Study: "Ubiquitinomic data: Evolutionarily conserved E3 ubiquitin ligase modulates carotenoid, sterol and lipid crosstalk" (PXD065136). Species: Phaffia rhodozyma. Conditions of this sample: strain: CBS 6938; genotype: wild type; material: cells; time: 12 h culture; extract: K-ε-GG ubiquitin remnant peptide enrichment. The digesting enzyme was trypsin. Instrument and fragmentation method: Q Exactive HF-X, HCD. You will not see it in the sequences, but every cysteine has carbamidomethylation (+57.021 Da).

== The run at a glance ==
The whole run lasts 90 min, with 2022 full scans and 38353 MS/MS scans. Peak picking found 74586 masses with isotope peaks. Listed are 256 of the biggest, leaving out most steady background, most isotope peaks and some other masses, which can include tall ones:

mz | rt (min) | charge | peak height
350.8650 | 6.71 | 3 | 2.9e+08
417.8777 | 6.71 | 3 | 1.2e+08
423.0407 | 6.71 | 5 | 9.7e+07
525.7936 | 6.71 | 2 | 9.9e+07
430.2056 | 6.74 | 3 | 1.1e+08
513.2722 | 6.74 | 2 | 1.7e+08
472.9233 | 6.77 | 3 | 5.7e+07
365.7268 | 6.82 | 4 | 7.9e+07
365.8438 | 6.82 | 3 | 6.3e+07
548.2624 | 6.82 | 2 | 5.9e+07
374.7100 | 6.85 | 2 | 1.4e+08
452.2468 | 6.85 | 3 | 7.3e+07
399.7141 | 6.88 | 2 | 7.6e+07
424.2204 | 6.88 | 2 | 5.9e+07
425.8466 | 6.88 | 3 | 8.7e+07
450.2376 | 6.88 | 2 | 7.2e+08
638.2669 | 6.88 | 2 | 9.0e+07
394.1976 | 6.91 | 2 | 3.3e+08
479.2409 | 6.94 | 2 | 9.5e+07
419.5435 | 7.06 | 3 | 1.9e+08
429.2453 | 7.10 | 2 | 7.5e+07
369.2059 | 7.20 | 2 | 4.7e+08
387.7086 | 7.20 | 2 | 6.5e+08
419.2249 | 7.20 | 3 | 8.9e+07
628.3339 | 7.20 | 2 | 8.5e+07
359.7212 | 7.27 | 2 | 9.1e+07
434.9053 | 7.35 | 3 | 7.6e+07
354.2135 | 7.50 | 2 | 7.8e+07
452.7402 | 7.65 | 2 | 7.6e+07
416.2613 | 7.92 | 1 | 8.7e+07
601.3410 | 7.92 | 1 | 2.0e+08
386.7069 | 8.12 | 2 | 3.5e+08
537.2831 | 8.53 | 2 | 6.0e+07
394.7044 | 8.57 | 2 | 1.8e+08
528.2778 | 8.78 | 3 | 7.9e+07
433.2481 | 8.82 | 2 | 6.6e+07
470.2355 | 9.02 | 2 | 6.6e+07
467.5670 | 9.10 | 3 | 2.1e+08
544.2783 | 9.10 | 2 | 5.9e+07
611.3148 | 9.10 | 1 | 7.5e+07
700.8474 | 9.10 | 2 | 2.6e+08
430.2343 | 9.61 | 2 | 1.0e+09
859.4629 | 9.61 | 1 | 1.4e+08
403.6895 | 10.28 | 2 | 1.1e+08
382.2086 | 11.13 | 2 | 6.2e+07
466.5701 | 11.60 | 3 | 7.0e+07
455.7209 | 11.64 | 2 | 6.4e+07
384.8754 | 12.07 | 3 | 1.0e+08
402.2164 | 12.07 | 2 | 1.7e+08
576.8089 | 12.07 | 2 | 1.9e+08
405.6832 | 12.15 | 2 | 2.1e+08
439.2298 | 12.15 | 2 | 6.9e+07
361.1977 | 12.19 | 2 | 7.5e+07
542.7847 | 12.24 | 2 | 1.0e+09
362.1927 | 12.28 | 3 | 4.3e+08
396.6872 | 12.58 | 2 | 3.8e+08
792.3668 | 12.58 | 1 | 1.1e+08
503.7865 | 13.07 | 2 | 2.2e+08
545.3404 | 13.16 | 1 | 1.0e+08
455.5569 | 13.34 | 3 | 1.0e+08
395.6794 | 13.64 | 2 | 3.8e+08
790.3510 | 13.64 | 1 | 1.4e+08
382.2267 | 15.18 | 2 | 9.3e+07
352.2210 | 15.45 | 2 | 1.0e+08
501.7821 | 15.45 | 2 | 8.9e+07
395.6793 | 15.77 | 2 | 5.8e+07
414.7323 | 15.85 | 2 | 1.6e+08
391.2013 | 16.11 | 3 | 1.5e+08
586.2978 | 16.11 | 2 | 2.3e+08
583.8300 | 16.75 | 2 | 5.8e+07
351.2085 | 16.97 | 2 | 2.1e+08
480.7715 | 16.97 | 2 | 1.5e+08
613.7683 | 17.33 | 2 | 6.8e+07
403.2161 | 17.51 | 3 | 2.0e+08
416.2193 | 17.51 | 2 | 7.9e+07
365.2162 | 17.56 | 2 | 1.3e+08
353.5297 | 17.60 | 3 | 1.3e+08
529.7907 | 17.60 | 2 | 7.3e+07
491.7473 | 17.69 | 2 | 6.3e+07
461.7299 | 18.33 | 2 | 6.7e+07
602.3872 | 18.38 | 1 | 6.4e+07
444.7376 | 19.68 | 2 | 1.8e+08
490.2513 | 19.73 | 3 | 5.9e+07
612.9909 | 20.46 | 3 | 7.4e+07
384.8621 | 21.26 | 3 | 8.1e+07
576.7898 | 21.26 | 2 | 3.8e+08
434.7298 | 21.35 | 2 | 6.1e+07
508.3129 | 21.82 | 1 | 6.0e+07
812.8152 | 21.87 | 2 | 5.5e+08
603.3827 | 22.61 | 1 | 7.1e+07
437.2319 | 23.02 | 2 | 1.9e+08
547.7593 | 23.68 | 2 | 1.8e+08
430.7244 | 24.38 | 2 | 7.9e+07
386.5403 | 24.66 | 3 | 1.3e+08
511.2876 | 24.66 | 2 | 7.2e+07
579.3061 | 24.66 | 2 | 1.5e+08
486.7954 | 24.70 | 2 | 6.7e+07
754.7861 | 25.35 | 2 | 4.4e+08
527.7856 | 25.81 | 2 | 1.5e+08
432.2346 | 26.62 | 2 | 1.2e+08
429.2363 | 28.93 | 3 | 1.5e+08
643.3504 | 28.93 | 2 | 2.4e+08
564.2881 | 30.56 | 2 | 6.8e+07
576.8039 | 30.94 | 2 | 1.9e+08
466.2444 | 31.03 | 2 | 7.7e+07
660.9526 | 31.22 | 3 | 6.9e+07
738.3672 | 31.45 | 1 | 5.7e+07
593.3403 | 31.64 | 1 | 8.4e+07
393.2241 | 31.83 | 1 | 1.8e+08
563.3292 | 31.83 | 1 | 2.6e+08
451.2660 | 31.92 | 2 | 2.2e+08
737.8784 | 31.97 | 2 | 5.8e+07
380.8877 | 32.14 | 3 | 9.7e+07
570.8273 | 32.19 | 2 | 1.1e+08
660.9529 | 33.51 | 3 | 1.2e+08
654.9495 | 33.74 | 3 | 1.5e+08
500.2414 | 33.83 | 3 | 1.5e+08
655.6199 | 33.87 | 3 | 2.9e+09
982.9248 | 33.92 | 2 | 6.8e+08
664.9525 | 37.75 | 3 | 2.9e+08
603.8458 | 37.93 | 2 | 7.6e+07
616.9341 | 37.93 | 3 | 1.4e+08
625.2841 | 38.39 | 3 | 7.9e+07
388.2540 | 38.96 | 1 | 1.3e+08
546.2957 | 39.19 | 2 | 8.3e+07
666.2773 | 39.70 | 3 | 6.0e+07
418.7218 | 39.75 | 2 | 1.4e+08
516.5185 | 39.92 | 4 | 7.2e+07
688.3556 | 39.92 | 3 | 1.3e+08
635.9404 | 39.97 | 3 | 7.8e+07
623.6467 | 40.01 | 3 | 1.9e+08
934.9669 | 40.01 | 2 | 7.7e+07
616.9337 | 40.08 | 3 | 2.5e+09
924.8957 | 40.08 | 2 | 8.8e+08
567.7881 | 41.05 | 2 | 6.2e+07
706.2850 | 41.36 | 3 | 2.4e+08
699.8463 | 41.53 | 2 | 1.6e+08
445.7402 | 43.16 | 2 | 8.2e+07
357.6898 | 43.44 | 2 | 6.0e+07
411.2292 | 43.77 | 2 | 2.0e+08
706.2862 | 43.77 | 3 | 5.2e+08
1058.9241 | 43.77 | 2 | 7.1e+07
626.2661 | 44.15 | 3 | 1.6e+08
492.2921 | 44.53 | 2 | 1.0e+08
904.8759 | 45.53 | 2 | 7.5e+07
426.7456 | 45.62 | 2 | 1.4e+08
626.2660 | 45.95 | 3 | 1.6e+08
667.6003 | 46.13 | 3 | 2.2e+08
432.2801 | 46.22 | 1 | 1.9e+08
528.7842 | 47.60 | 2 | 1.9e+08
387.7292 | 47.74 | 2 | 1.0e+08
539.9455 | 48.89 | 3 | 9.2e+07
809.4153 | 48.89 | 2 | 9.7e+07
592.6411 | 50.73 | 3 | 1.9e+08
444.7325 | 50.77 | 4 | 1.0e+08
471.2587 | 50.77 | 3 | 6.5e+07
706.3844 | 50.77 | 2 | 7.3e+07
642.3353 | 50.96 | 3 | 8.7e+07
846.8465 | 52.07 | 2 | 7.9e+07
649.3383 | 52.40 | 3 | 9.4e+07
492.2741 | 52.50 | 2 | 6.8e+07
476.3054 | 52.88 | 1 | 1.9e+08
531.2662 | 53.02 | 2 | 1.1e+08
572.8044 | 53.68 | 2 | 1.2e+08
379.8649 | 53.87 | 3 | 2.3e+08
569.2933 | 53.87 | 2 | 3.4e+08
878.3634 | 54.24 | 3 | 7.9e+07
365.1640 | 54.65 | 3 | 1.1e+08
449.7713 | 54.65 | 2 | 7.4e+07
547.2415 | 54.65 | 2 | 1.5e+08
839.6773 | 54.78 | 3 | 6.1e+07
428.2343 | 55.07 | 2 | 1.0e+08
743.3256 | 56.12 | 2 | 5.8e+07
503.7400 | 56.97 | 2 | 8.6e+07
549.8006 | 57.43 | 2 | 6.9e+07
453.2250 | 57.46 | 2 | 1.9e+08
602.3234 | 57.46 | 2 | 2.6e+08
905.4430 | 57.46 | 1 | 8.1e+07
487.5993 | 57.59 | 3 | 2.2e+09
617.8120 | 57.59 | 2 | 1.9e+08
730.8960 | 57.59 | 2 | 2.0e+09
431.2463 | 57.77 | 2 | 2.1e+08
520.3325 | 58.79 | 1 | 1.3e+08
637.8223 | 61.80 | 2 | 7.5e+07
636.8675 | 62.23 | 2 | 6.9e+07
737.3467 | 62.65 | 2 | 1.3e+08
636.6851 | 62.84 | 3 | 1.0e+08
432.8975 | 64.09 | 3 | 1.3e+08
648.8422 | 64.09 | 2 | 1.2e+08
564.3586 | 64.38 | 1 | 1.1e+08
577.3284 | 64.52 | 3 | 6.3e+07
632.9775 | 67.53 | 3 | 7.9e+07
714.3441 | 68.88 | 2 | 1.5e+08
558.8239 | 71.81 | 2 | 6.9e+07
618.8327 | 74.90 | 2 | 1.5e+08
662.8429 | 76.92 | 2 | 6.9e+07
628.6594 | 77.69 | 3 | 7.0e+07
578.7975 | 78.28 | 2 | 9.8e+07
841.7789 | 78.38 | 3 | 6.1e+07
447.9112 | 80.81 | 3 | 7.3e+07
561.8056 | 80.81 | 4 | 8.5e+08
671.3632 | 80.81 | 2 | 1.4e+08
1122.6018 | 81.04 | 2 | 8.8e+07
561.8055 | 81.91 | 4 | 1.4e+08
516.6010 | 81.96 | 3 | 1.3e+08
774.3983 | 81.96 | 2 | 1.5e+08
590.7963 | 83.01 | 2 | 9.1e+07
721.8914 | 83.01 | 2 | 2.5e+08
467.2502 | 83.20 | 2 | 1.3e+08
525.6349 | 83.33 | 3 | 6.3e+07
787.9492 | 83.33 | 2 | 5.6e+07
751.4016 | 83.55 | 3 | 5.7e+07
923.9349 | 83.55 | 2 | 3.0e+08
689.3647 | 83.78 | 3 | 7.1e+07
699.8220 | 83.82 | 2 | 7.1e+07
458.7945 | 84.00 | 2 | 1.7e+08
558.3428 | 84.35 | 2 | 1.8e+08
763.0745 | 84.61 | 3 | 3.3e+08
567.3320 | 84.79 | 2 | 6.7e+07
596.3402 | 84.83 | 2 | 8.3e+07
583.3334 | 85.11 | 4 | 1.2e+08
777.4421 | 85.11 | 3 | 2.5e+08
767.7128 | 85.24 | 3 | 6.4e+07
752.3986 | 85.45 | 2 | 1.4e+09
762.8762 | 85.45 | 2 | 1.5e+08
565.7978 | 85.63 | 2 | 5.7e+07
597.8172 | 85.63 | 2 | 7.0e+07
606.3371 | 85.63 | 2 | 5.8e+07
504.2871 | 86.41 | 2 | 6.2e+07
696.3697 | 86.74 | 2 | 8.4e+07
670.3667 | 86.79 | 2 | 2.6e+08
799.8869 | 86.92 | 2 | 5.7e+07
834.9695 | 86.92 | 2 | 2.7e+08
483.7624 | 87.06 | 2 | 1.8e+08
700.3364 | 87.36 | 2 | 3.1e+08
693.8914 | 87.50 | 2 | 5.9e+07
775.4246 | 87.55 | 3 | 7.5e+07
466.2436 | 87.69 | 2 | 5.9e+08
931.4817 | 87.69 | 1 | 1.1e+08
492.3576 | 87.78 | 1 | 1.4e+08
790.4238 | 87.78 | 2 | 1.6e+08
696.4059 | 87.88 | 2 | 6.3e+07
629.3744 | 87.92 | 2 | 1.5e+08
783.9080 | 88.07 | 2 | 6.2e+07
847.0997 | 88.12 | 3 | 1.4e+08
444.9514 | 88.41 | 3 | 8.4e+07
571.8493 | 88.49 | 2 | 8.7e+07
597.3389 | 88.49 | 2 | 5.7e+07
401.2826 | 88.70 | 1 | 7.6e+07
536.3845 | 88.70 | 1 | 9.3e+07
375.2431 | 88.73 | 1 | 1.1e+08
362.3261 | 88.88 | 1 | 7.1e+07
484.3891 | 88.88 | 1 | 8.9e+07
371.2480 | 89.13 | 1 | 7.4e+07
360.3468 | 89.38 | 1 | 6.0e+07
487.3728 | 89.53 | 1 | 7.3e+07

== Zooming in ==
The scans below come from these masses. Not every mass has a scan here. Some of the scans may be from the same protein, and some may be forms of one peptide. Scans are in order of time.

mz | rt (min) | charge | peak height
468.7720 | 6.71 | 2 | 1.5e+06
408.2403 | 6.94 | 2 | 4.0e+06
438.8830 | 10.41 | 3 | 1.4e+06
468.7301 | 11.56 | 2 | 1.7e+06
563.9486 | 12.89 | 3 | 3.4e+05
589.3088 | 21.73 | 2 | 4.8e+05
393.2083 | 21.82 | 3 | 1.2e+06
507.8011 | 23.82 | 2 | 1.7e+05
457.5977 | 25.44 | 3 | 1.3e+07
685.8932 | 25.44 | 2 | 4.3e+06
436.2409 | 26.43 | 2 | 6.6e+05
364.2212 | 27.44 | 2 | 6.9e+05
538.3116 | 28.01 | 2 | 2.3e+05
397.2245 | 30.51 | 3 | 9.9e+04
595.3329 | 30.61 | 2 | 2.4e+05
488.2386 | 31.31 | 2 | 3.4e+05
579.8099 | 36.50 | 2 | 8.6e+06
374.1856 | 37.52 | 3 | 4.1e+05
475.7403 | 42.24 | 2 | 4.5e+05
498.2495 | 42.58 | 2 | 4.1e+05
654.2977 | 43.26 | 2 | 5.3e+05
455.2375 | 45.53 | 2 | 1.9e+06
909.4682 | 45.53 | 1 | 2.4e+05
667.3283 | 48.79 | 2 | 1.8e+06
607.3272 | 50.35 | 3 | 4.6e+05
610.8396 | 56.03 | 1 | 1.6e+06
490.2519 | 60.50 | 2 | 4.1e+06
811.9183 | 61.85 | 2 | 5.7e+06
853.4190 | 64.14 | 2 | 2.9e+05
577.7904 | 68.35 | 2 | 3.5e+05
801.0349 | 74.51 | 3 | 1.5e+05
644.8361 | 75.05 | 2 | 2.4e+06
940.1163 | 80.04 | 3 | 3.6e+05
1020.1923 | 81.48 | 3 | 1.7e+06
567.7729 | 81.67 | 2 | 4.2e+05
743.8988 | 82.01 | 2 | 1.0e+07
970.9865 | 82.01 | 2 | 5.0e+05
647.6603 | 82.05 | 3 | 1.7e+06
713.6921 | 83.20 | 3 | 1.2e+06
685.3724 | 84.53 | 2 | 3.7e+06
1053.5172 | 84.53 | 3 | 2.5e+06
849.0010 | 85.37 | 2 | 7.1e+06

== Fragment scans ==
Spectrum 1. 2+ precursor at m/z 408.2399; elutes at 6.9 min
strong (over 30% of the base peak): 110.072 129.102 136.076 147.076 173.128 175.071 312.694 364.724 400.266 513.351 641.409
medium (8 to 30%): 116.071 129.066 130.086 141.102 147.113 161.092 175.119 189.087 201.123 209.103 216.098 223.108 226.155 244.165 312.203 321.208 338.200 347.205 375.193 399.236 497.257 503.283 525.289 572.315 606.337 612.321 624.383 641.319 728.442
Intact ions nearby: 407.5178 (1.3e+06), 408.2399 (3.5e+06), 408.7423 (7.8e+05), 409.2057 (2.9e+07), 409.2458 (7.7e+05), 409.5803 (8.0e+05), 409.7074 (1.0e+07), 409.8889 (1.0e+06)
Interpretation: SSAGLKPR (0.95)
Source protein: Eukaryotic translation initiation factor 3 subunit D (A0A0F7SMQ5, Phaffia rhodozyma)
Explained peaks:
129.066 internal-AG
147.076 a2
175.071 b2
175.119 y1
216.098 internal-SAG
226.155 internal-KP
312.694 y6-NH3^2
321.208 y6^2
364.724 y7^2
399.236 precursor-H2O^2
400.266 y3
513.351 y4
624.383 y6-NH3
641.409 y6
728.442 y7

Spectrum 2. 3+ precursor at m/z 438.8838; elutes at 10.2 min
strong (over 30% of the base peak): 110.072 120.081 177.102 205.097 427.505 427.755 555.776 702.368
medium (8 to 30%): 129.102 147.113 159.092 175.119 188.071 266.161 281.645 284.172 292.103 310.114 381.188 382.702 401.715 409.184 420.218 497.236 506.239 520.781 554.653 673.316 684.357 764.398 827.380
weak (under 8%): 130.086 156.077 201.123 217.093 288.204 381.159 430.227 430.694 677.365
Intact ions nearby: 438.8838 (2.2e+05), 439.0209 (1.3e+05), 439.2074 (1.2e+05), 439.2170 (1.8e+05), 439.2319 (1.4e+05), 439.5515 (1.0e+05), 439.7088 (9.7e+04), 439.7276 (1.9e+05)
Interpretation: GFVGDHPSPHHK (0.99)
Source protein: Uncharacterized protein (A0A0F7SF07, Phaffia rhodozyma)
Explained peaks:
110.072 imm. H
120.081 imm. F
129.102 y1-H2O
130.086 y1-NH3
147.113 y1
177.102 a2
205.097 b2
266.161 y2-H2O
284.172 y2
310.114 internal-GDH
409.184 internal-VGDH
420.218 y7^2
497.236 y9-H2O^2
506.239 y9^2
555.776 y10^2
684.357 y6-H2O
702.368 y6

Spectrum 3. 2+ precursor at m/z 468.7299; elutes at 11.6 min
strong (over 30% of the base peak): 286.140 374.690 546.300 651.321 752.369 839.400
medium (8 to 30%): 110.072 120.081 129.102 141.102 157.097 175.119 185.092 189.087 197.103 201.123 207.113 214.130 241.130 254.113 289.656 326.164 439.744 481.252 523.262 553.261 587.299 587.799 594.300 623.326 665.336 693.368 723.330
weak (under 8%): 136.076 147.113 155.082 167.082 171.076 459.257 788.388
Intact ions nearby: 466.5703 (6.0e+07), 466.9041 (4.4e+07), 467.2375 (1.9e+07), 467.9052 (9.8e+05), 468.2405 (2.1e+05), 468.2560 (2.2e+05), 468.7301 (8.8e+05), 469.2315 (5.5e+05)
Interpretation: PSSAAYNAR (0.99)
Source protein: Eukaryotic translation initiation factor 3 subunit D (A0A0F7SMQ5, Phaffia rhodozyma)
Explained peaks:
136.076 imm. Y
157.097 a2
167.082 b2-H2O
175.119 y1
185.092 b2
254.113 b3-H2O
523.262 y4
594.300 y5
665.336 y6
752.369 y7
839.400 y8

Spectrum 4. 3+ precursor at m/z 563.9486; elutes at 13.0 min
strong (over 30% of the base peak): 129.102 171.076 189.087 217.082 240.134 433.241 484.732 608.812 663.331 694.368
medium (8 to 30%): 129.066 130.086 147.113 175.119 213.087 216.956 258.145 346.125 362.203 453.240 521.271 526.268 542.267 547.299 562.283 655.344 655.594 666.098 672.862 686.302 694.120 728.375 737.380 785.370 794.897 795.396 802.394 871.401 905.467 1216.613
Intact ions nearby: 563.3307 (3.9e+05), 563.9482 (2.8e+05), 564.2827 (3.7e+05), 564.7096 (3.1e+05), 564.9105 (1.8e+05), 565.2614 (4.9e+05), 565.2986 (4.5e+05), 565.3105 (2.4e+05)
Interpretation: TDEKPDVK(+114.04)TEASQK (0.99)
Source protein: Apc amino acid permease (A0A0F7SLP0, Phaffia rhodozyma)
Explained peaks:
129.102 y1-H2O
130.086 y1-NH3
147.113 y1
189.087 a2
213.087 internal-PD
217.082 b2
258.145 y2-NH3
346.125 b3
362.203 y3
433.241 y4
453.240 y7^2
562.283 y5
608.812 y10^2
655.344 internal-PDVK(+114.04)T
663.331 y6
672.862 y11^2
686.302 b6
728.375 y12-H2O^2
737.380 y12^2
785.370 b7
794.897 y13^2
795.396 y13^2+i
905.467 y7
1216.613 y10

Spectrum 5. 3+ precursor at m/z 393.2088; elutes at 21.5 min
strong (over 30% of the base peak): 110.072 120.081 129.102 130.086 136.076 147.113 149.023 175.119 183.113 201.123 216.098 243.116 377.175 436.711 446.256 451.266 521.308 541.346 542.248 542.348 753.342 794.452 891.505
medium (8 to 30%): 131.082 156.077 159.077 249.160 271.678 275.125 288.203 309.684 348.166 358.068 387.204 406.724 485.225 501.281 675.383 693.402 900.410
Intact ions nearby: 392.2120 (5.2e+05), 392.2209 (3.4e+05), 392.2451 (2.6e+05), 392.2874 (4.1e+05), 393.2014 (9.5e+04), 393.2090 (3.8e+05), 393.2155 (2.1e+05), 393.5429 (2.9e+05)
Interpretation: EVHHGPGGFIK (0.99)
Source protein: Uncharacterized protein (A0A0F7SF07, Phaffia rhodozyma)
Explained peaks:
110.072 imm. H
120.081 imm. F
129.102 y1-H2O
130.086 y1-NH3
147.113 y1
201.123 a2
243.116 b4-H2O^2
275.125 internal-HH
309.684 y6^2
348.166 b3-H2O
377.175 b8-H2O^2
387.204 precursor-H2O^3
406.724 y8^2
485.225 b4-H2O
521.308 y5
542.248 b5-H2O
675.383 y7
753.342 b8-H2O
900.410 b9-H2O

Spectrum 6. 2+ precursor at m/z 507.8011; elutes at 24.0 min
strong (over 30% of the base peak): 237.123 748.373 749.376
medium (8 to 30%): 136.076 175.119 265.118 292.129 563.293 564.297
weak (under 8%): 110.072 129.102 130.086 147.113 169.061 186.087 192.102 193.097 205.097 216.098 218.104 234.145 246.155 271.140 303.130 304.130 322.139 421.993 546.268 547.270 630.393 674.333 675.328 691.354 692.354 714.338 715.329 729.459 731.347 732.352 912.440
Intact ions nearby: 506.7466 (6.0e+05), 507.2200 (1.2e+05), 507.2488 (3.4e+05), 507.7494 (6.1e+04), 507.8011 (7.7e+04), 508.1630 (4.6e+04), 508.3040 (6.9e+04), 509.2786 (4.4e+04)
Interpretation: ADVVK(+114.04)GLAK (0.75)
Source protein: Mg2 transporter protein, CorA-like/Zinc transport protein ZntB (A0A0F7SPQ6, Phaffia rhodozyma), if the peptide is right
Explained peaks:
129.102 y1-H2O
130.086 y1-NH3
147.113 y1
169.061 b2-H2O
630.393 y5
729.459 y6
Another precursor seems to contribute: TYGQGPYAR (2+, m/z 506.75): y1 175.119, y2 246.155, b2 265.118, b3 322.139, y5 563.293, y6 691.354, y7 748.373

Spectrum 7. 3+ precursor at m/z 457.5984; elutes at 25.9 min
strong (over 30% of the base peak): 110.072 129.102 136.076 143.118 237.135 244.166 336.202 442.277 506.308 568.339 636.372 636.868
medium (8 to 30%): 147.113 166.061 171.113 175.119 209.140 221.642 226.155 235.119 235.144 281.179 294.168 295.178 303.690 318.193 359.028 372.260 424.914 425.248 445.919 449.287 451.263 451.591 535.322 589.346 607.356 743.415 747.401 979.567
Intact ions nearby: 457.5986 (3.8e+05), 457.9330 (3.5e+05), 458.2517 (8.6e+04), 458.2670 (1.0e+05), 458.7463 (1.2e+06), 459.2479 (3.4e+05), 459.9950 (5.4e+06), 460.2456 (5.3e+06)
Interpretation: HVVLGTQTYKPK (0.99)
Source protein: Eukaryotic translation initiation factor 3 subunit D (A0A0F7SMQ5, Phaffia rhodozyma)
Explained peaks:
110.072 imm. H
129.102 y1-H2O
136.076 imm. Y
143.118 internal-LG-CO
147.113 y1
171.113 internal-LG
209.140 a2
226.155 y2-H2O
237.135 b2
244.166 y2
295.178 b6-H2O^2
318.193 b3-H2O
336.202 b3
372.260 y3
449.287 b4
451.591 precursor-H2O^3
506.308 b5
535.322 y4
589.346 b6-H2O
607.356 b6
636.372 y5
747.401 y6-NH3

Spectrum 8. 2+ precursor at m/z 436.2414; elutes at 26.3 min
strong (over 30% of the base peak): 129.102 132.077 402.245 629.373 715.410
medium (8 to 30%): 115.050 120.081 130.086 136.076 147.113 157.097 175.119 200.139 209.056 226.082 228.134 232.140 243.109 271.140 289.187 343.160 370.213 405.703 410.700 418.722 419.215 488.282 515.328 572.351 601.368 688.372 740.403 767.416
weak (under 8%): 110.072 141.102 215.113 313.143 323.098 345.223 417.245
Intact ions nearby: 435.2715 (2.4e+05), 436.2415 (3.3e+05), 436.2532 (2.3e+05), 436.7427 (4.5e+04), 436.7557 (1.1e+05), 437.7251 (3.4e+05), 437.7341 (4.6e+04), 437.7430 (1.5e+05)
Interpretation: NQGGLGIGR (0.99)
Source protein: Eukaryotic translation initiation factor 3 subunit D (A0A0F7SMQ5, Phaffia rhodozyma)
Explained peaks:
175.119 y1
215.113 a2
226.082 b2-NH3
228.134 internal-GGL
232.140 y2
243.109 b2
345.223 y3
402.245 y4
515.328 y5
572.351 y6
629.373 y7
740.403 y8-NH3
Another precursor seems to contribute: GVNLAQAAK (2+, m/z 436.25): y1 147.113, b2 157.097, b3 271.140, y3 289.187, y4 417.245, y5 488.282, y6 601.368, y7 715.410

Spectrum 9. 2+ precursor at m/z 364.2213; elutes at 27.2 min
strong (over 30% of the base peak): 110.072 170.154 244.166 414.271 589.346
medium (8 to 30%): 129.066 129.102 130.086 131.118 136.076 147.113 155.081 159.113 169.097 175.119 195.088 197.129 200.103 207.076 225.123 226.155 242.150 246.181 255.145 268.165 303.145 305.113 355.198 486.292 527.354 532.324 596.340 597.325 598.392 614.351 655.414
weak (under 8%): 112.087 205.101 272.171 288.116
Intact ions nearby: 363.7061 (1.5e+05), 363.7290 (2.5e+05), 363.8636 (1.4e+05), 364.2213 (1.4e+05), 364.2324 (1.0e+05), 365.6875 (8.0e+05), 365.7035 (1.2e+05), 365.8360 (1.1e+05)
Interpretation: GAIELPK (0.30)
Source protein: Uncharacterized conserved protein (A0A0F7SG14, Phaffia rhodozyma), if the peptide is right
Explained peaks:
129.066 b2
129.102 y1-H2O
130.086 y1-NH3
147.113 y1
226.155 y2-H2O
242.150 b3
244.166 y2
486.292 y4

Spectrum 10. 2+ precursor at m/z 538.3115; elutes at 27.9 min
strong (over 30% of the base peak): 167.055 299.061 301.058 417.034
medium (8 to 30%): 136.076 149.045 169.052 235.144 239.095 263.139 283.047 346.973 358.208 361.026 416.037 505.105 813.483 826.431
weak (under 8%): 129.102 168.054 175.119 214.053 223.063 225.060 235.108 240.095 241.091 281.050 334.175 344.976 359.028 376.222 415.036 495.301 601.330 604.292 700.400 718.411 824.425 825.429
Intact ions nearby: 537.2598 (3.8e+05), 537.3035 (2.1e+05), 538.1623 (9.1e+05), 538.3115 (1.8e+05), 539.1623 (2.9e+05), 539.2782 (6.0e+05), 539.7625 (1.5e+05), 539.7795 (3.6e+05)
Interpretation: YVLVKDPNK (0.90)
Source protein: Eukaryotic translation initiation factor 3 subunit D (A0A0F7SMQ5, Phaffia rhodozyma)
Explained peaks:
129.102 y1-H2O
136.076 imm. Y
235.144 a2
263.139 b2
358.208 y3
376.222 b3
601.330 y5
700.400 y6
718.411 b6
813.483 y7

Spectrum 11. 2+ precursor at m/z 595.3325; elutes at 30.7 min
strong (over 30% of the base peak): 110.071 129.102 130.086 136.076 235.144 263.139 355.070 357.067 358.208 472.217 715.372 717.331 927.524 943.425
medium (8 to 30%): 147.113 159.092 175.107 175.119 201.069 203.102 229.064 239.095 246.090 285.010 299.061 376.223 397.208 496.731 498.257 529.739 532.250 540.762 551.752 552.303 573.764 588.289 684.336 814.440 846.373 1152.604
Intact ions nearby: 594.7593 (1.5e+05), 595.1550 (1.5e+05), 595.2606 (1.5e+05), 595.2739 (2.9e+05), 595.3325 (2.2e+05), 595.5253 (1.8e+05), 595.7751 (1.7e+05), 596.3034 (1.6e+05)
Against scan 10, this peptide measures about 114.04 Da heavier. The peaks in common include scan 10's b2, b3 and y3. Moved by the same mass: scan 10's y5 to 715.372, y6 to 814.440, y7 to 927.524.
Interpretation: YVLVK(+114.04)DPNK (0.99)
Source protein: Eukaryotic translation initiation factor 3 subunit D (A0A0F7SMQ5, Phaffia rhodozyma)
Explained peaks:
129.102 y1-H2O
130.086 y1-NH3
136.076 imm. Y
147.113 y1
235.144 a2
263.139 b2
358.208 y3
376.223 b3
715.372 y5
814.440 y6
927.524 y7
Another precursor seems to contribute: MNPEEFHER (2+, m/z 594.76): y1 175.119, b2 246.090, y4 588.289, y5 717.331, y6 846.373, y7 943.425

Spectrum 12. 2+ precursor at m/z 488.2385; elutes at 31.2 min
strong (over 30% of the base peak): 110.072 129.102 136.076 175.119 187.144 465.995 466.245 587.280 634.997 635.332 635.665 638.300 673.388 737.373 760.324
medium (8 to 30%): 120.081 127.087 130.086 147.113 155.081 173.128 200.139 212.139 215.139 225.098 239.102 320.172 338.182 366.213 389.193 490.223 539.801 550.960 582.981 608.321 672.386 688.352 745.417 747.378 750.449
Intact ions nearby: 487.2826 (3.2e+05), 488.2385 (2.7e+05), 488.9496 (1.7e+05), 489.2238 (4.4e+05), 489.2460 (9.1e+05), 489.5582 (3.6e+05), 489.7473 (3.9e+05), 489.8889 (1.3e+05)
Interpretation: GPPHPPPGYG (0.65)
Source protein: Uncharacterized protein (A0A0F7SF07, Phaffia rhodozyma), if the peptide is right
Explained peaks:
110.072 imm. H
127.087 a2
136.076 imm. Y
155.081 b2
239.102 y2
389.193 b4
490.223 y5
587.280 y6
737.373 b8

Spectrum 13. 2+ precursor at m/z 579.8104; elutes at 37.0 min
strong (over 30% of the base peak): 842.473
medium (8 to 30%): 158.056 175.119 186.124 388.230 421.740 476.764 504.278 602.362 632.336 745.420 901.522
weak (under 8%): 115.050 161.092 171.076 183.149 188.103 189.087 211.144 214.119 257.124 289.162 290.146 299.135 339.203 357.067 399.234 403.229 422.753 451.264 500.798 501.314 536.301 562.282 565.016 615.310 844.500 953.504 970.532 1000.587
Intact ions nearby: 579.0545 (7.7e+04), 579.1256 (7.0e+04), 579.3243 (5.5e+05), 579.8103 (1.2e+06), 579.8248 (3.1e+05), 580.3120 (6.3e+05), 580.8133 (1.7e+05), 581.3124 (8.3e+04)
Interpretation: TSQPLQTIDR (0.99)
Source protein: Eukaryotic translation initiation factor 3 subunit D (A0A0F7SMQ5, Phaffia rhodozyma)
Explained peaks:
161.092 a2
171.076 b2-H2O
175.119 y1
183.149 internal-PL-CO
189.087 b2
211.144 internal-PL
290.146 y2
299.135 b3-H2O
339.203 internal-QPL
403.229 y3
421.740 y7^2
476.764 y8-H2O^2
504.278 y4
615.310 y5-NH3
632.336 y5
745.420 y6
842.473 y7
953.504 y8-NH3
970.532 y8

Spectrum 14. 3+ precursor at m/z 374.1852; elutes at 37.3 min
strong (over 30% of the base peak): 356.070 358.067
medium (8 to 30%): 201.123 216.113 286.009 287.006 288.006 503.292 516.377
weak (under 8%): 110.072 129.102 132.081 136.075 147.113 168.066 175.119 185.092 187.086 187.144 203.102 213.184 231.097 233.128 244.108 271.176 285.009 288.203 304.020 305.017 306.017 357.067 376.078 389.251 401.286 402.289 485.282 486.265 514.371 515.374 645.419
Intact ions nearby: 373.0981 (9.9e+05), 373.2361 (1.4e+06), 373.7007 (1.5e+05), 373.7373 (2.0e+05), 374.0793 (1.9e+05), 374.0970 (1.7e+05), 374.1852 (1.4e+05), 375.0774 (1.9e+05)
Interpretation: DIPYAHYNK (0.60)
Source protein: Eukaryotic translation initiation factor 3 subunit D (A0A0F7SMQ5, Phaffia rhodozyma), if the peptide is right
Explained peaks:
110.072 imm. H
129.102 y1-H2O
136.075 imm. Y
147.113 y1
201.123 a2

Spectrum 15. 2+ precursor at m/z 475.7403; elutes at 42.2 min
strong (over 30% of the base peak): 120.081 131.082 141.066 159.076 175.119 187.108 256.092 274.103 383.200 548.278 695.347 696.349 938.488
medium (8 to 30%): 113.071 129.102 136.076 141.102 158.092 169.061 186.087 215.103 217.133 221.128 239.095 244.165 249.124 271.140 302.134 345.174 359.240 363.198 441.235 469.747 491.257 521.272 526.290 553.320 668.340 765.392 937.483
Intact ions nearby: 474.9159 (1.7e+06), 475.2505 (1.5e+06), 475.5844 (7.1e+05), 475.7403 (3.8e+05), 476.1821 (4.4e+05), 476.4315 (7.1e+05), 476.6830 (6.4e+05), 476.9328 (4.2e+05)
Interpretation: ANPFYNPK (0.98)
Source protein: Eukaryotic translation initiation factor 3 subunit D (A0A0F7SMQ5, Phaffia rhodozyma)
Explained peaks:
120.081 imm. F
129.102 y1-H2O
136.076 imm. Y
158.092 a2
169.061 b2-NH3
186.087 b2
244.165 y2
383.200 y6^2
521.272 y4
668.340 y5
765.392 y6

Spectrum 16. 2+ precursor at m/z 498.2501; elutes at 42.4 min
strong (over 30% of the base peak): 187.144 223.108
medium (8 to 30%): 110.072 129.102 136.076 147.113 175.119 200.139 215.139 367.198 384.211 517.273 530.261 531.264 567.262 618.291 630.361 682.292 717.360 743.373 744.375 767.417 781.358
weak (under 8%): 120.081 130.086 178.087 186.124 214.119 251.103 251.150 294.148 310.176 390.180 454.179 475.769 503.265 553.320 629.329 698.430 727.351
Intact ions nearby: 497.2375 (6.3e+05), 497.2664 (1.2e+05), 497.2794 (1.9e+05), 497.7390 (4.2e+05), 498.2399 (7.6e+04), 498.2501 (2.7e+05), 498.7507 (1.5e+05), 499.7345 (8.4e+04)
Interpretation: TIVDLCM(+15.99)K (0.99)
Source protein: Eukaryotic translation initiation factor 3 subunit D (A0A0F7SMQ5, Phaffia rhodozyma)
Explained peaks:
129.102 y1-H2O
130.086 y1-NH3
147.113 y1
187.144 a2
215.139 b2
294.148 y2
390.180 y3-CH4SO
454.179 y3
503.265 y4-CH4SO
567.262 y4
618.291 y5-CH4SO
682.292 y5
717.360 y6-CH4SO
781.358 y6
Another precursor seems to contribute: SYNVYGYK (2+, m/z 497.24): b2 251.103, y2 310.176, y3 367.198, y4 530.261, y5 629.329, y6 743.373

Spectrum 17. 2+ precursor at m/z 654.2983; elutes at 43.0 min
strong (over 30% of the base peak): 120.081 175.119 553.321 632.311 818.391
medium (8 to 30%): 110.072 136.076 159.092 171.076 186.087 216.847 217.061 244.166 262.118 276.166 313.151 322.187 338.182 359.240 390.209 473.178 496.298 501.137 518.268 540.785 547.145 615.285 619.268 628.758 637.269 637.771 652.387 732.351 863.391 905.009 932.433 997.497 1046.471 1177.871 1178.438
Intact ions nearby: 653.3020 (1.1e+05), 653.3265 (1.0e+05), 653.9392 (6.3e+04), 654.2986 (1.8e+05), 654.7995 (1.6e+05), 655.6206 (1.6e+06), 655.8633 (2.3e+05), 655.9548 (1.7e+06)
Interpretation: GGFNNWNQNTR (0.99)
Source protein: Eukaryotic translation initiation factor 3 subunit D (A0A0F7SMQ5, Phaffia rhodozyma)
Explained peaks:
120.081 imm. F
159.092 imm. W
175.119 y1
262.118 b3
276.166 y2
390.209 y3
473.178 b5-NH3
518.268 y4
615.285 y5-NH3
632.311 y5
818.391 y6
932.433 y7
1046.471 y8

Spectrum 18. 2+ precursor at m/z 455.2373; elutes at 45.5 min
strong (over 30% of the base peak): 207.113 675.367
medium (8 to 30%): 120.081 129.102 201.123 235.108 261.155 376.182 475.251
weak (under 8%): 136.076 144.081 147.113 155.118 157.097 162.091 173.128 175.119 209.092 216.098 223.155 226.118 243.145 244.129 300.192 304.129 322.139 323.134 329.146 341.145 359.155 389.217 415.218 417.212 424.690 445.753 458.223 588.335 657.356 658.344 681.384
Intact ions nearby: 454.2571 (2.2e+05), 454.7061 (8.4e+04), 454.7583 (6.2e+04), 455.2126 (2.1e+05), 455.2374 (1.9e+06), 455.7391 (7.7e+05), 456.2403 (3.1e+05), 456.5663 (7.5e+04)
Interpretation: SFSLVDNK (0.99)
Source protein: Eukaryotic translation initiation factor 3 subunit D (A0A0F7SMQ5, Phaffia rhodozyma)
Explained peaks:
120.081 imm. F
129.102 y1-H2O
147.113 y1
173.128 internal-SL-CO
201.123 internal-SL
207.113 a2
235.108 b2
243.145 y2-H2O
244.129 y2-NH3
261.155 y2
300.192 internal-SLV
304.129 b3-H2O
322.139 b3
329.146 internal-VDN
359.155 y3-NH3
376.182 y3
415.218 internal-SLVD
417.212 b4-H2O
458.223 y4-NH3
475.251 y4
588.335 y5
657.356 y6-H2O
658.344 y6-NH3
675.367 y6

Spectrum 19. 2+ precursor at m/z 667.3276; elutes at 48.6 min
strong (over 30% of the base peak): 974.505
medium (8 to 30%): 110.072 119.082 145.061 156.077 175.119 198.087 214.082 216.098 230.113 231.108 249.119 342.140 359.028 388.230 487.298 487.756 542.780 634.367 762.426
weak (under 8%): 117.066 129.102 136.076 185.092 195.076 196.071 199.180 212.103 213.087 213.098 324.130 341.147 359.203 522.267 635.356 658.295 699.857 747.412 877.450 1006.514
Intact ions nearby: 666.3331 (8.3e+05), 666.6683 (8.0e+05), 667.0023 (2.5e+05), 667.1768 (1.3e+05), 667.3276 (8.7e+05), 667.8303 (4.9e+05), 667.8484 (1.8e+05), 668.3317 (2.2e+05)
Interpretation: GSSQPDQFVNVR (0.99)
Source protein: Eukaryotic translation initiation factor 3 subunit D (A0A0F7SMQ5, Phaffia rhodozyma)
Explained peaks:
117.066 a2
145.061 b2
175.119 y1
185.092 internal-PD-CO
198.087 internal-SQ-H2O
213.087 internal-PD
214.082 b3-H2O
216.098 internal-SQ
341.147 internal-QPD
342.140 b4-H2O
388.230 y3
487.298 y4
487.756 y8^2
542.780 y9-H2O^2
634.367 y5
762.426 y6
877.450 y7
974.505 y8

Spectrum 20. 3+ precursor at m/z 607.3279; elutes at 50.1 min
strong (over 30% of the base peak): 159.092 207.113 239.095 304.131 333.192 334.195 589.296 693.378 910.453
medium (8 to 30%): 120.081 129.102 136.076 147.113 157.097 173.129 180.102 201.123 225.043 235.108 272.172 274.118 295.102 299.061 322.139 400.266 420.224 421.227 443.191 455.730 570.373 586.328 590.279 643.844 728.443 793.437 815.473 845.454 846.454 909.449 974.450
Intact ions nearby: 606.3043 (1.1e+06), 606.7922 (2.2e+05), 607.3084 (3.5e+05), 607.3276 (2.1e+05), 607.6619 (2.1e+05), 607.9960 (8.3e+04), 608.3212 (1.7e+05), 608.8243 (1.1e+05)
Interpretation: SFSLVDNK(+114.04)SSAGLKPR (0.99)
Source protein: Eukaryotic translation initiation factor 3 subunit D (A0A0F7SMQ5, Phaffia rhodozyma)
Explained peaks:
120.081 imm. F
173.129 internal-SL-CO
201.123 internal-SL
207.113 a2
235.108 b2
272.172 y2
304.131 b3-H2O
322.139 b3
400.266 y3
570.373 y5
586.328 y10^2
643.844 y11^2
693.378 y12^2
728.443 y7
793.437 y14^2
815.473 y8

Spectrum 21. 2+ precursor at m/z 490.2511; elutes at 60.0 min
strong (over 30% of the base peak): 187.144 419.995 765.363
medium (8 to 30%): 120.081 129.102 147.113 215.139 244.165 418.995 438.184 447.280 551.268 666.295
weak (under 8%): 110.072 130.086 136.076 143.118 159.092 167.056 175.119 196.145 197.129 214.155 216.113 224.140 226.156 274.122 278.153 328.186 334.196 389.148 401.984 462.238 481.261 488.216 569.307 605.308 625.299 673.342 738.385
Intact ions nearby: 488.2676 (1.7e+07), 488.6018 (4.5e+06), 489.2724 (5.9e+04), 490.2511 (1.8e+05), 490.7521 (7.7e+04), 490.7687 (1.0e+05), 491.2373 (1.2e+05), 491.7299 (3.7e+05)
Relative to scan 16, this peptide measures about 16.00 Da lighter. Shared peaks include that scan's b2 and y1. Shifted by that mass: that scan's y2 to 278.153, y3 to 438.184, y4 to 551.268, y5 to 666.295, y6 to 765.363.
Interpretation: TIVDLCMK (0.99)
Source protein: Eukaryotic translation initiation factor 3 subunit D (A0A0F7SMQ5, Phaffia rhodozyma)
Explained peaks:
129.102 y1-H2O
130.086 y1-NH3
147.113 y1
187.144 a2
197.129 b2-H2O
215.139 b2
274.122 internal-LC
278.153 y2
328.186 internal-IVD
389.148 internal-DLC
438.184 y3
488.216 internal-VDLC
551.268 y4
666.295 y5
765.363 y6

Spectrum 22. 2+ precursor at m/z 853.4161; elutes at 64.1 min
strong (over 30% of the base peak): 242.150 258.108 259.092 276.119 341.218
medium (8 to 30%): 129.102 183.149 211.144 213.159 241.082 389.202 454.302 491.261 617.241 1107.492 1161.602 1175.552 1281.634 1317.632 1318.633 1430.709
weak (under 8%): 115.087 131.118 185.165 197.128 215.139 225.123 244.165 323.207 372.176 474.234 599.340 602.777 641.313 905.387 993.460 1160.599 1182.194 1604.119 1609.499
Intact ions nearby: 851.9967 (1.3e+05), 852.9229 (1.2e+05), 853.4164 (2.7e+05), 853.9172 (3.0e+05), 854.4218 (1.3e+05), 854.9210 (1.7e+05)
Interpretation: TKFNPTTSDDPIIQE (0.90)
Source protein: Eukaryotic translation initiation factor 3 subunit D (A0A0F7SMQ5, Phaffia rhodozyma)
Explained peaks:
183.149 internal-PI-CO
211.144 internal-PI
242.150 internal-IQ
258.108 y2-H2O
259.092 y2-NH3
276.119 y2
372.176 y3-NH3
389.202 y3
474.234 b4-NH3
491.261 b4
599.340 y5
602.777 b11^2
617.241 internal-PTTSDD
1107.492 b10
1317.632 b12
1318.633 b12+i
1430.709 b13

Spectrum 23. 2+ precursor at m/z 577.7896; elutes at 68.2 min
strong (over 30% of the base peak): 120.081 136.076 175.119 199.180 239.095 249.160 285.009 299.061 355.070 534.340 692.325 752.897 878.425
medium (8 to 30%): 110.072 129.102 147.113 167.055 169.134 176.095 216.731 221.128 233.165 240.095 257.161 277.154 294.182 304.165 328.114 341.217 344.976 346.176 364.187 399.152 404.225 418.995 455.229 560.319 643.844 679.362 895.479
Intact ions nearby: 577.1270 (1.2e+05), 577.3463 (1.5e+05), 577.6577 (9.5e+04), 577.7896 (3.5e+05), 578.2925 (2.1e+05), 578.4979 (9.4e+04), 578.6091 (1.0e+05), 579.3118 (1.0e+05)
Interpretation: LYSVPDDAFK (0.99)
Source protein: Eukaryotic translation initiation factor 3 subunit D (A0A0F7SMQ5, Phaffia rhodozyma)
Explained peaks:
120.081 imm. F
129.102 y1-H2O
136.076 imm. Y
147.113 y1
249.160 a2
277.154 b2
294.182 y2
328.114 internal-PDD
346.176 b3-H2O
364.187 b3
399.152 internal-PDDA
692.325 y6
878.425 y8

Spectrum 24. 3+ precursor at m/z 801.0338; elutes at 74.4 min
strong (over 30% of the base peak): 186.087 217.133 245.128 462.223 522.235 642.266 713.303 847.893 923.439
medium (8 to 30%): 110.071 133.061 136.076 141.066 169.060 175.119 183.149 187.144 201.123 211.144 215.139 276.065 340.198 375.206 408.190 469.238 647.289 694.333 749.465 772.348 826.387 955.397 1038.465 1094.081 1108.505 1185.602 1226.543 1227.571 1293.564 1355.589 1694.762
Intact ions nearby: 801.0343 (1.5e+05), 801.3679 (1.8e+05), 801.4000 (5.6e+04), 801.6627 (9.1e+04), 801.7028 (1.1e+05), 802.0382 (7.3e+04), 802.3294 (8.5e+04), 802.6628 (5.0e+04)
Interpretation: ANPFYNPK(+114.04)ESTDPLASCGYR (0.99)
Source protein: Eukaryotic translation initiation factor 3 subunit D (A0A0F7SMQ5, Phaffia rhodozyma)
Explained peaks:
136.076 imm. Y
169.060 b2-NH3
175.119 y1
183.149 internal-PL-CO
186.087 b2
211.144 internal-PL
217.133 internal-PF-CO
245.128 internal-PF
340.198 internal-PK(+114.04)
408.190 internal-PFY
462.223 y8^2
469.238 internal-PK(+114.04)E
522.235 internal-NPFY
642.266 y5
713.303 y6
772.348 internal-PK(+114.04)ESTD
826.387 y7
847.893 y14^2
923.439 y8
1038.465 y9
1108.505 y18^2
1226.543 y11
1355.589 y12

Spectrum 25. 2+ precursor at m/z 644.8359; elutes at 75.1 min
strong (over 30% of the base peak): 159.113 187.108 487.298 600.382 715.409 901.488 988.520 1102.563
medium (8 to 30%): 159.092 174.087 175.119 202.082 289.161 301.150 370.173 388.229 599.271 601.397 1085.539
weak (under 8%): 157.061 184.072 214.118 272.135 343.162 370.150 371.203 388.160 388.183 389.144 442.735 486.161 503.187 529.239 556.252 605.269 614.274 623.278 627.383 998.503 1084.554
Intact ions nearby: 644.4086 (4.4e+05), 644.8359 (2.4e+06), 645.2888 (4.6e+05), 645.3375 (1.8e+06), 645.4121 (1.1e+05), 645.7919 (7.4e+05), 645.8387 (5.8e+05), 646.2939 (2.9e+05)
Interpretation: SVNSWDIVVNR (0.99)
Source protein: Eukaryotic translation initiation factor 3 subunit D (A0A0F7SMQ5, Phaffia rhodozyma)
Explained peaks:
159.092 imm. W
159.113 a2
174.087 internal-NS-CO
175.119 y1
184.072 internal-NS-H2O
187.108 b2
202.082 internal-NS
214.118 internal-VN
272.135 y2-NH3
289.161 y2
301.150 b3
370.150 internal-NSW-H2O
370.173 b4-H2O
371.203 y3-NH3
388.160 internal-NSW
388.183 b4
388.229 y3
389.144 internal-SWD
442.735 y7-NH3^2
487.298 y4
503.187 internal-NSWD
556.252 b5-H2O
600.382 y5
715.409 y6
901.488 y7
988.520 y8
1084.554 y9-H2O
1085.539 y9-NH3
1102.563 y9

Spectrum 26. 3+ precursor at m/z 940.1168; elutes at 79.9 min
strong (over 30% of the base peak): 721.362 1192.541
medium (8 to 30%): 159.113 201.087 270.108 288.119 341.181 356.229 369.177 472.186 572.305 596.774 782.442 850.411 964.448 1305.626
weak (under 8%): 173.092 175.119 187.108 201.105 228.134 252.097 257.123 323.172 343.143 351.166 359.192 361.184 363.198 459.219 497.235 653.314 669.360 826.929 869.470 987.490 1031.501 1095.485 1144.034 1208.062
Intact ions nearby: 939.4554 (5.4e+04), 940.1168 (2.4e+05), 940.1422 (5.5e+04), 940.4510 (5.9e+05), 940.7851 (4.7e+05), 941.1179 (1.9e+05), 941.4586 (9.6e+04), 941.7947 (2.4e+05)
Interpretation: EASVQQDSPLSEK(+114.04)LPMNEPGGFSTR (0.90)
Source protein: Mg2 transporter protein, CorA-like/Zinc transport protein ZntB (A0A0F7SPQ6, Phaffia rhodozyma)
Explained peaks:
159.113 internal-SV-CO
173.092 a2
175.119 y1
187.108 internal-SV
201.087 b2
228.134 internal-VQ
257.123 internal-QQ
270.108 b3-H2O
288.119 b3
343.143 internal-PMN
356.229 internal-K(+114.04)L
361.184 y7^2
363.198 y3
369.177 b4-H2O
459.219 internal-SEK(+114.04)
472.186 internal-PMNE
497.235 b5-H2O
572.305 internal-LSEK(+114.04)
596.774 y11^2
653.314 y12^2
669.360 internal-PLSEK(+114.04)
721.362 y7
782.442 internal-PLSEK(+114.04)L
850.411 y8
964.448 y9
987.490 y17^2
1095.485 y10
1144.034 y20-NH3^2
1192.541 y11
1208.062 y21-NH3^2
1305.626 y12

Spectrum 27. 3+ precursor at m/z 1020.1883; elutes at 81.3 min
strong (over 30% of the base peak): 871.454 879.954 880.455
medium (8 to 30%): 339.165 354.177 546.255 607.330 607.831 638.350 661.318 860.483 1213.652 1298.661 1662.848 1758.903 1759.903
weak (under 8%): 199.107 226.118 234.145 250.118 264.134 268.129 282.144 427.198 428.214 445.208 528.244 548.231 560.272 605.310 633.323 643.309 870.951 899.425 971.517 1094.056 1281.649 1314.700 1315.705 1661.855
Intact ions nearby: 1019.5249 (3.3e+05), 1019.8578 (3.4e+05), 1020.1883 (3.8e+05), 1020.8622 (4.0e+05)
Interpretation: TPEGYLPIPTSAAPPSYTPQQPSSK(+114.04)LSK at M+2 (0.90)
Source protein: Uncharacterized protein (A0A0F7SF07, Phaffia rhodozyma)
Explained peaks:
199.107 b2
226.118 internal-PQ
234.145 y2
264.134 internal-PPS-H2O
282.144 internal-PPS
354.177 internal-PQQ
428.214 internal-PTSAA
445.208 internal-PPSY
546.255 internal-PPSYT
548.231 b5
560.272 internal-PEGYL
607.330 y10^2
607.831 y10^2+i
633.323 a6
643.309 b6-H2O
661.318 b6
860.483 y7
870.951 y15-H2O^2
871.454 b8
879.954 y15^2
880.455 y15^2+i
971.517 y8-NH3
1213.652 y10
1298.661 b13
1314.700 y11
1315.705 y11+i
1661.855 y14
1662.848 y14+i
1758.903 y15
1759.903 y15+i

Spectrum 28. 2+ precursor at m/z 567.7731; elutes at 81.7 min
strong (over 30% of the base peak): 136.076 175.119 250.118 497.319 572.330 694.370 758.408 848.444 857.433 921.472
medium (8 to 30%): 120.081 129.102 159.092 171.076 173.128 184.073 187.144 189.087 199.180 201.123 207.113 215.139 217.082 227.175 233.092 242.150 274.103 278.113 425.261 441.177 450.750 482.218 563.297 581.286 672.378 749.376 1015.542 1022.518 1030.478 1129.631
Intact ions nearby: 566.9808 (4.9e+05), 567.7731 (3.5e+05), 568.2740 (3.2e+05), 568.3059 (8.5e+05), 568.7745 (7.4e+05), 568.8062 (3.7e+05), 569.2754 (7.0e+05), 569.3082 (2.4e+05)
Interpretation: NYYLVCFR (0.99)
Source protein: Mg2 transporter protein, CorA-like/Zinc transport protein ZntB (A0A0F7SPQ6, Phaffia rhodozyma)
Explained peaks:
120.081 imm. F
136.076 imm. Y
175.119 y1
250.118 a2
278.113 b2
441.177 b3
482.218 y3
581.286 y4
694.370 y5
857.433 y6

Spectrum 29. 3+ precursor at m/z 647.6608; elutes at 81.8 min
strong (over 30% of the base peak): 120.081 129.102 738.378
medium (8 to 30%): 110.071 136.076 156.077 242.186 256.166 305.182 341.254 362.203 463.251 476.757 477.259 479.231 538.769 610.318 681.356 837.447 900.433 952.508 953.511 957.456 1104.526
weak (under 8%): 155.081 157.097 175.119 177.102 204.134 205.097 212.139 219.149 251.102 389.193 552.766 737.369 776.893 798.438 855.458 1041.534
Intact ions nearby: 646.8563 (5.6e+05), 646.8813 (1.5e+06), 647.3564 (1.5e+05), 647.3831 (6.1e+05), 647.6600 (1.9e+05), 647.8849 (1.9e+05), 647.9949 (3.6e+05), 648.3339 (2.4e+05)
Interpretation: GPPHPPPGYGFVGAFTGTGK (0.99)
Source protein: Uncharacterized protein (A0A0F7SF07, Phaffia rhodozyma)
Explained peaks:
110.071 imm. H
120.081 imm. F
129.102 y1-H2O
136.076 imm. Y
155.081 b2
157.097 internal-VG
177.102 internal-GF-CO
204.134 y2
205.097 internal-GF
305.182 y3
362.203 y4
389.193 b4
463.251 y5
479.231 b10^2
552.766 b11^2
610.318 y6
681.356 y7
737.369 b8
738.378 y8
776.893 y16^2
837.447 y9
900.433 b9
957.456 b10
1041.534 y11
1104.526 b11

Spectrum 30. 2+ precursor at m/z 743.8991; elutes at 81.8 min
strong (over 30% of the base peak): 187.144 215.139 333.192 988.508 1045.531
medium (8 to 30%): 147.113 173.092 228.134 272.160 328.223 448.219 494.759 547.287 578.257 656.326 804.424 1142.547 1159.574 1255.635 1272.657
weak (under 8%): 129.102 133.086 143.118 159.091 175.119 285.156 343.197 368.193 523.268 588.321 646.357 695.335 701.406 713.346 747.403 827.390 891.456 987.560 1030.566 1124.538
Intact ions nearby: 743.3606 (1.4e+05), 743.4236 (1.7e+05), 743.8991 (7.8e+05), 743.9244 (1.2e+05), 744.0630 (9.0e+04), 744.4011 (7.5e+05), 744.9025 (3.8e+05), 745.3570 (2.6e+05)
Interpretation: TLLNGPSGTVVDWK (0.99)
Source protein: Eukaryotic translation initiation factor 3 subunit D (A0A0F7SMQ5, Phaffia rhodozyma)
Explained peaks:
129.102 y1-H2O
147.113 y1
159.091 imm. W
187.144 a2
215.139 b2
228.134 internal-LN
285.156 internal-LNG
328.223 b3
333.192 y2
448.219 y3
494.759 y9^2
523.268 y10^2
547.287 y4
646.357 y5
747.403 y6
804.424 y7
891.456 y8
988.508 y9
1045.531 y10
1142.547 y11-NH3
1159.574 y11
1255.635 y12-NH3
1272.657 y12

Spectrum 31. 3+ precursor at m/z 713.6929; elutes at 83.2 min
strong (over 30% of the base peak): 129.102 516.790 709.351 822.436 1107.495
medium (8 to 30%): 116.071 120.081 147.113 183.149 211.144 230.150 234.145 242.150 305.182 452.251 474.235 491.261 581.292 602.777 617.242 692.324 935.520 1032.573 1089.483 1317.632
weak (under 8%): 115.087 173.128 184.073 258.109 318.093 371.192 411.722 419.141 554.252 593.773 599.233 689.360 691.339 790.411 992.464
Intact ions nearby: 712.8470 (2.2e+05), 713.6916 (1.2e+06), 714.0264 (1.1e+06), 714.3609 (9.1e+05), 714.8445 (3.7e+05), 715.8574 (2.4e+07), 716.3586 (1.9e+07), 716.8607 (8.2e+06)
Compared with scan 22, the neutral mass is about 433.24 Da heavier. Recurring here: scan 22's b4, b10, b11^2 and b12. Shifted by that mass: that scan's y2 to 709.351 (y6 here), y3 to 822.436 (y7 here), y5 to 1032.573 (y9 here).
Interpretation: TKFNPTTSDDPIIQEFASK (0.99)
Source protein: Eukaryotic translation initiation factor 3 subunit D (A0A0F7SMQ5, Phaffia rhodozyma)
Explained peaks:
120.081 imm. F
129.102 y1-H2O
147.113 y1
183.149 internal-PI-CO
211.144 internal-PI
230.150 b2
234.145 y2
242.150 internal-IQ
258.109 internal-QE
305.182 y3
318.093 internal-SDD
371.192 internal-IQE
411.722 y7^2
419.141 internal-TSDD
452.251 y4
474.235 b4-NH3
491.261 b4
516.790 y9^2
554.252 b10^2
581.292 y5
593.773 b11-H2O^2
602.777 b11^2
617.242 internal-PTTSDD
689.360 b6
691.339 y6-H2O
692.324 y6-NH3
709.351 y6
790.411 b7
822.436 y7
935.520 y8
992.464 b9
1032.573 y9
1089.483 b10-H2O
1107.495 b10
1317.632 b12

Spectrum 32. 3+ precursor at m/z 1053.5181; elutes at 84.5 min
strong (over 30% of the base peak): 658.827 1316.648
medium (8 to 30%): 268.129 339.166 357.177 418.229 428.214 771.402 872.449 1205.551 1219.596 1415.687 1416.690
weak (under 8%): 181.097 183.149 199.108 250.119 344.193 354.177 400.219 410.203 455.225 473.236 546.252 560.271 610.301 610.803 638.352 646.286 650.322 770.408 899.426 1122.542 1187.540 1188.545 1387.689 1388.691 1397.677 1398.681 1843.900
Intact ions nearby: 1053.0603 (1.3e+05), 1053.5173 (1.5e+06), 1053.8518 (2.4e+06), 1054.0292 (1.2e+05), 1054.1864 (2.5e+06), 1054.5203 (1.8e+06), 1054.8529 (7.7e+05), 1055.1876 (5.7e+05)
Interpretation: (+42.01)-MEK(+114.04)TPEGYLPIPTSAAPPSYTPQQPSSK (0.90)
Source protein: Uncharacterized protein (A0A0F7SF07, Phaffia rhodozyma)
Explained peaks:
181.097 internal-TP-H2O
199.108 internal-TP
344.193 internal-K(+114.04)T
354.177 internal-PQQ
357.177 internal-PTSA
400.219 y4-H2O
418.229 y4
428.214 y8-NH3^2
455.225 internal-TPQQ
473.236 internal-EK(+114.04)T
546.252 internal-PPSYT
560.271 internal-PEGYL
610.301 y11^2
610.803 y11^2+i
646.286 b4
658.827 y12^2
771.402 y7
872.449 y8
1122.542 y10
1187.540 b9-H2O
1188.545 b9-H2O+i
1205.551 b9
1219.596 y11
1316.648 y12
1387.689 y13
1388.691 y13+i
1397.677 b11-H2O
1398.681 b11-H2O+i
1415.687 b11
1416.690 b11+i

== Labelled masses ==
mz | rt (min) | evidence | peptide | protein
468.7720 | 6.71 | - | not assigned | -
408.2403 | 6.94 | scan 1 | SSAGLKPR | Eukaryotic translation initiation factor 3 subunit D (A0A0F7SMQ5)
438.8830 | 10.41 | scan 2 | GFVGDHPSPHHK | Uncharacterized protein (A0A0F7SF07)
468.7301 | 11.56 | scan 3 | PSSAAYNAR | Eukaryotic translation initiation factor 3 subunit D (A0A0F7SMQ5)
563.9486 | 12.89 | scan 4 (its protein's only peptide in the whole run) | TDEKPDVK(+114.04)TEASQK | Apc amino acid permease (A0A0F7SLP0) (rests on one peptide)
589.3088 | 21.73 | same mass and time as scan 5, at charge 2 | EVHHGPGGFIK | Uncharacterized protein (A0A0F7SF07)
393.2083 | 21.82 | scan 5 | EVHHGPGGFIK | Uncharacterized protein (A0A0F7SF07)
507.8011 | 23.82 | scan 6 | ADVVK(+114.04)GLAK (uncertain) | Mg2 transporter protein, CorA-like/Zinc transport protein ZntB (A0A0F7SPQ6), if the peptide is right
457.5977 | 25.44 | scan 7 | HVVLGTQTYKPK | Eukaryotic translation initiation factor 3 subunit D (A0A0F7SMQ5)
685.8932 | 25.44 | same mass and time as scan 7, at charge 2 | HVVLGTQTYKPK | Eukaryotic translation initiation factor 3 subunit D (A0A0F7SMQ5)
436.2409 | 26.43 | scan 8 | NQGGLGIGR | Eukaryotic translation initiation factor 3 subunit D (A0A0F7SMQ5)
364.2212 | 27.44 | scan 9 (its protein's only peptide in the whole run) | GAIELPK (only a guess) | Uncharacterized conserved protein (A0A0F7SG14), if the peptide is right (rests on one peptide)
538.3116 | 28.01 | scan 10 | YVLVKDPNK | Eukaryotic translation initiation factor 3 subunit D (A0A0F7SMQ5)
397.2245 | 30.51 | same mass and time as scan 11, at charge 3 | YVLVK(+114.04)DPNK | Eukaryotic translation initiation factor 3 subunit D (A0A0F7SMQ5)
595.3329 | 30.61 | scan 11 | YVLVK(+114.04)DPNK | Eukaryotic translation initiation factor 3 subunit D (A0A0F7SMQ5)
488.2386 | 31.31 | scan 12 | GPPHPPPGYG (uncertain) | Uncharacterized protein (A0A0F7SF07), if the peptide is right
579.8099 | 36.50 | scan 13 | TSQPLQTIDR | Eukaryotic translation initiation factor 3 subunit D (A0A0F7SMQ5)
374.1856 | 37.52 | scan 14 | DIPYAHYNK (uncertain) | Eukaryotic translation initiation factor 3 subunit D (A0A0F7SMQ5), if the peptide is right
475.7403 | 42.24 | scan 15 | ANPFYNPK | Eukaryotic translation initiation factor 3 subunit D (A0A0F7SMQ5)
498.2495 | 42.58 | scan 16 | TIVDLCM(+15.99)K | Eukaryotic translation initiation factor 3 subunit D (A0A0F7SMQ5)
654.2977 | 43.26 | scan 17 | GGFNNWNQNTR | Eukaryotic translation initiation factor 3 subunit D (A0A0F7SMQ5)
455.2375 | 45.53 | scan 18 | SFSLVDNK | Eukaryotic translation initiation factor 3 subunit D (A0A0F7SMQ5)
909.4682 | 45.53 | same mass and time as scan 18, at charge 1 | SFSLVDNK | Eukaryotic translation initiation factor 3 subunit D (A0A0F7SMQ5)
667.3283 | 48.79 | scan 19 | GSSQPDQFVNVR | Eukaryotic translation initiation factor 3 subunit D (A0A0F7SMQ5)
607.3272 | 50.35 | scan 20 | SFSLVDNK(+114.04)SSAGLKPR | Eukaryotic translation initiation factor 3 subunit D (A0A0F7SMQ5)
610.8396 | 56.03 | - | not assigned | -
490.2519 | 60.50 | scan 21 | TIVDLCMK | Eukaryotic translation initiation factor 3 subunit D (A0A0F7SMQ5)
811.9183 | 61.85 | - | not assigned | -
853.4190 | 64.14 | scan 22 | TKFNPTTSDDPIIQE | Eukaryotic translation initiation factor 3 subunit D (A0A0F7SMQ5)
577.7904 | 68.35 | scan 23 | LYSVPDDAFK | Eukaryotic translation initiation factor 3 subunit D (A0A0F7SMQ5)
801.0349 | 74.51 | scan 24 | ANPFYNPK(+114.04)ESTDPLASCGYR | Eukaryotic translation initiation factor 3 subunit D (A0A0F7SMQ5)
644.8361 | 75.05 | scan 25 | SVNSWDIVVNR | Eukaryotic translation initiation factor 3 subunit D (A0A0F7SMQ5)
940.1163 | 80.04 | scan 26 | EASVQQDSPLSEK(+114.04)LPMNEPGGFSTR | Mg2 transporter protein, CorA-like/Zinc transport protein ZntB (A0A0F7SPQ6)
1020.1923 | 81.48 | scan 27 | TPEGYLPIPTSAAPPSYTPQQPSSK(+114.04)LSK at M+2 | Uncharacterized protein (A0A0F7SF07)
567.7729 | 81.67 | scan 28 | NYYLVCFR | Mg2 transporter protein, CorA-like/Zinc transport protein ZntB (A0A0F7SPQ6)
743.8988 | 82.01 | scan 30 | TLLNGPSGTVVDWK | Eukaryotic translation initiation factor 3 subunit D (A0A0F7SMQ5)
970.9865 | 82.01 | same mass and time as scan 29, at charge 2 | GPPHPPPGYGFVGAFTGTGK | Uncharacterized protein (A0A0F7SF07)
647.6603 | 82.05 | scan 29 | GPPHPPPGYGFVGAFTGTGK | Uncharacterized protein (A0A0F7SF07)
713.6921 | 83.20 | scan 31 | TKFNPTTSDDPIIQEFASK | Eukaryotic translation initiation factor 3 subunit D (A0A0F7SMQ5)
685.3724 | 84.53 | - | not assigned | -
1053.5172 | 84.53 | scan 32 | (+42.01)-MEK(+114.04)TPEGYLPIPTSAAPPSYTPQQPSSK | Uncharacterized protein (A0A0F7SF07)
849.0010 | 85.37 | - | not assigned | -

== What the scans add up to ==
- Scans 1, 3, 7, 8, 10, 11, 13, 15, 16, 17, 18, 19, 20, 21, 22, 23, 24, 25, 30 and 31: 18 peptides of Eukaryotic translation initiation factor 3 subunit D (A0A0F7SMQ5, Phaffia rhodozyma). These scans cover residues 64-72, 97-121, 160-170, 226-254, 275-285, 363-382, 414-439, 492-503, 522-529, 535-543 and 548-557 of its 574 residues. Scan 14 may belong here too.
- Scans 2, 5, 27, 29 and 32: 5 peptides of Uncharacterized protein (A0A0F7SF07, Phaffia rhodozyma). These scans cover residues 1-31, 422-444 and 549-568 of its 574 residues. Scan 12 may belong here too.
- Scans 26 and 28: 2 peptides of Mg2 transporter protein, CorA-like/Zinc transport protein ZntB (A0A0F7SPQ6, Phaffia rhodozyma). These scans cover residues 305-329 and 602-609 of its 895 residues. Scan 6 may belong here too.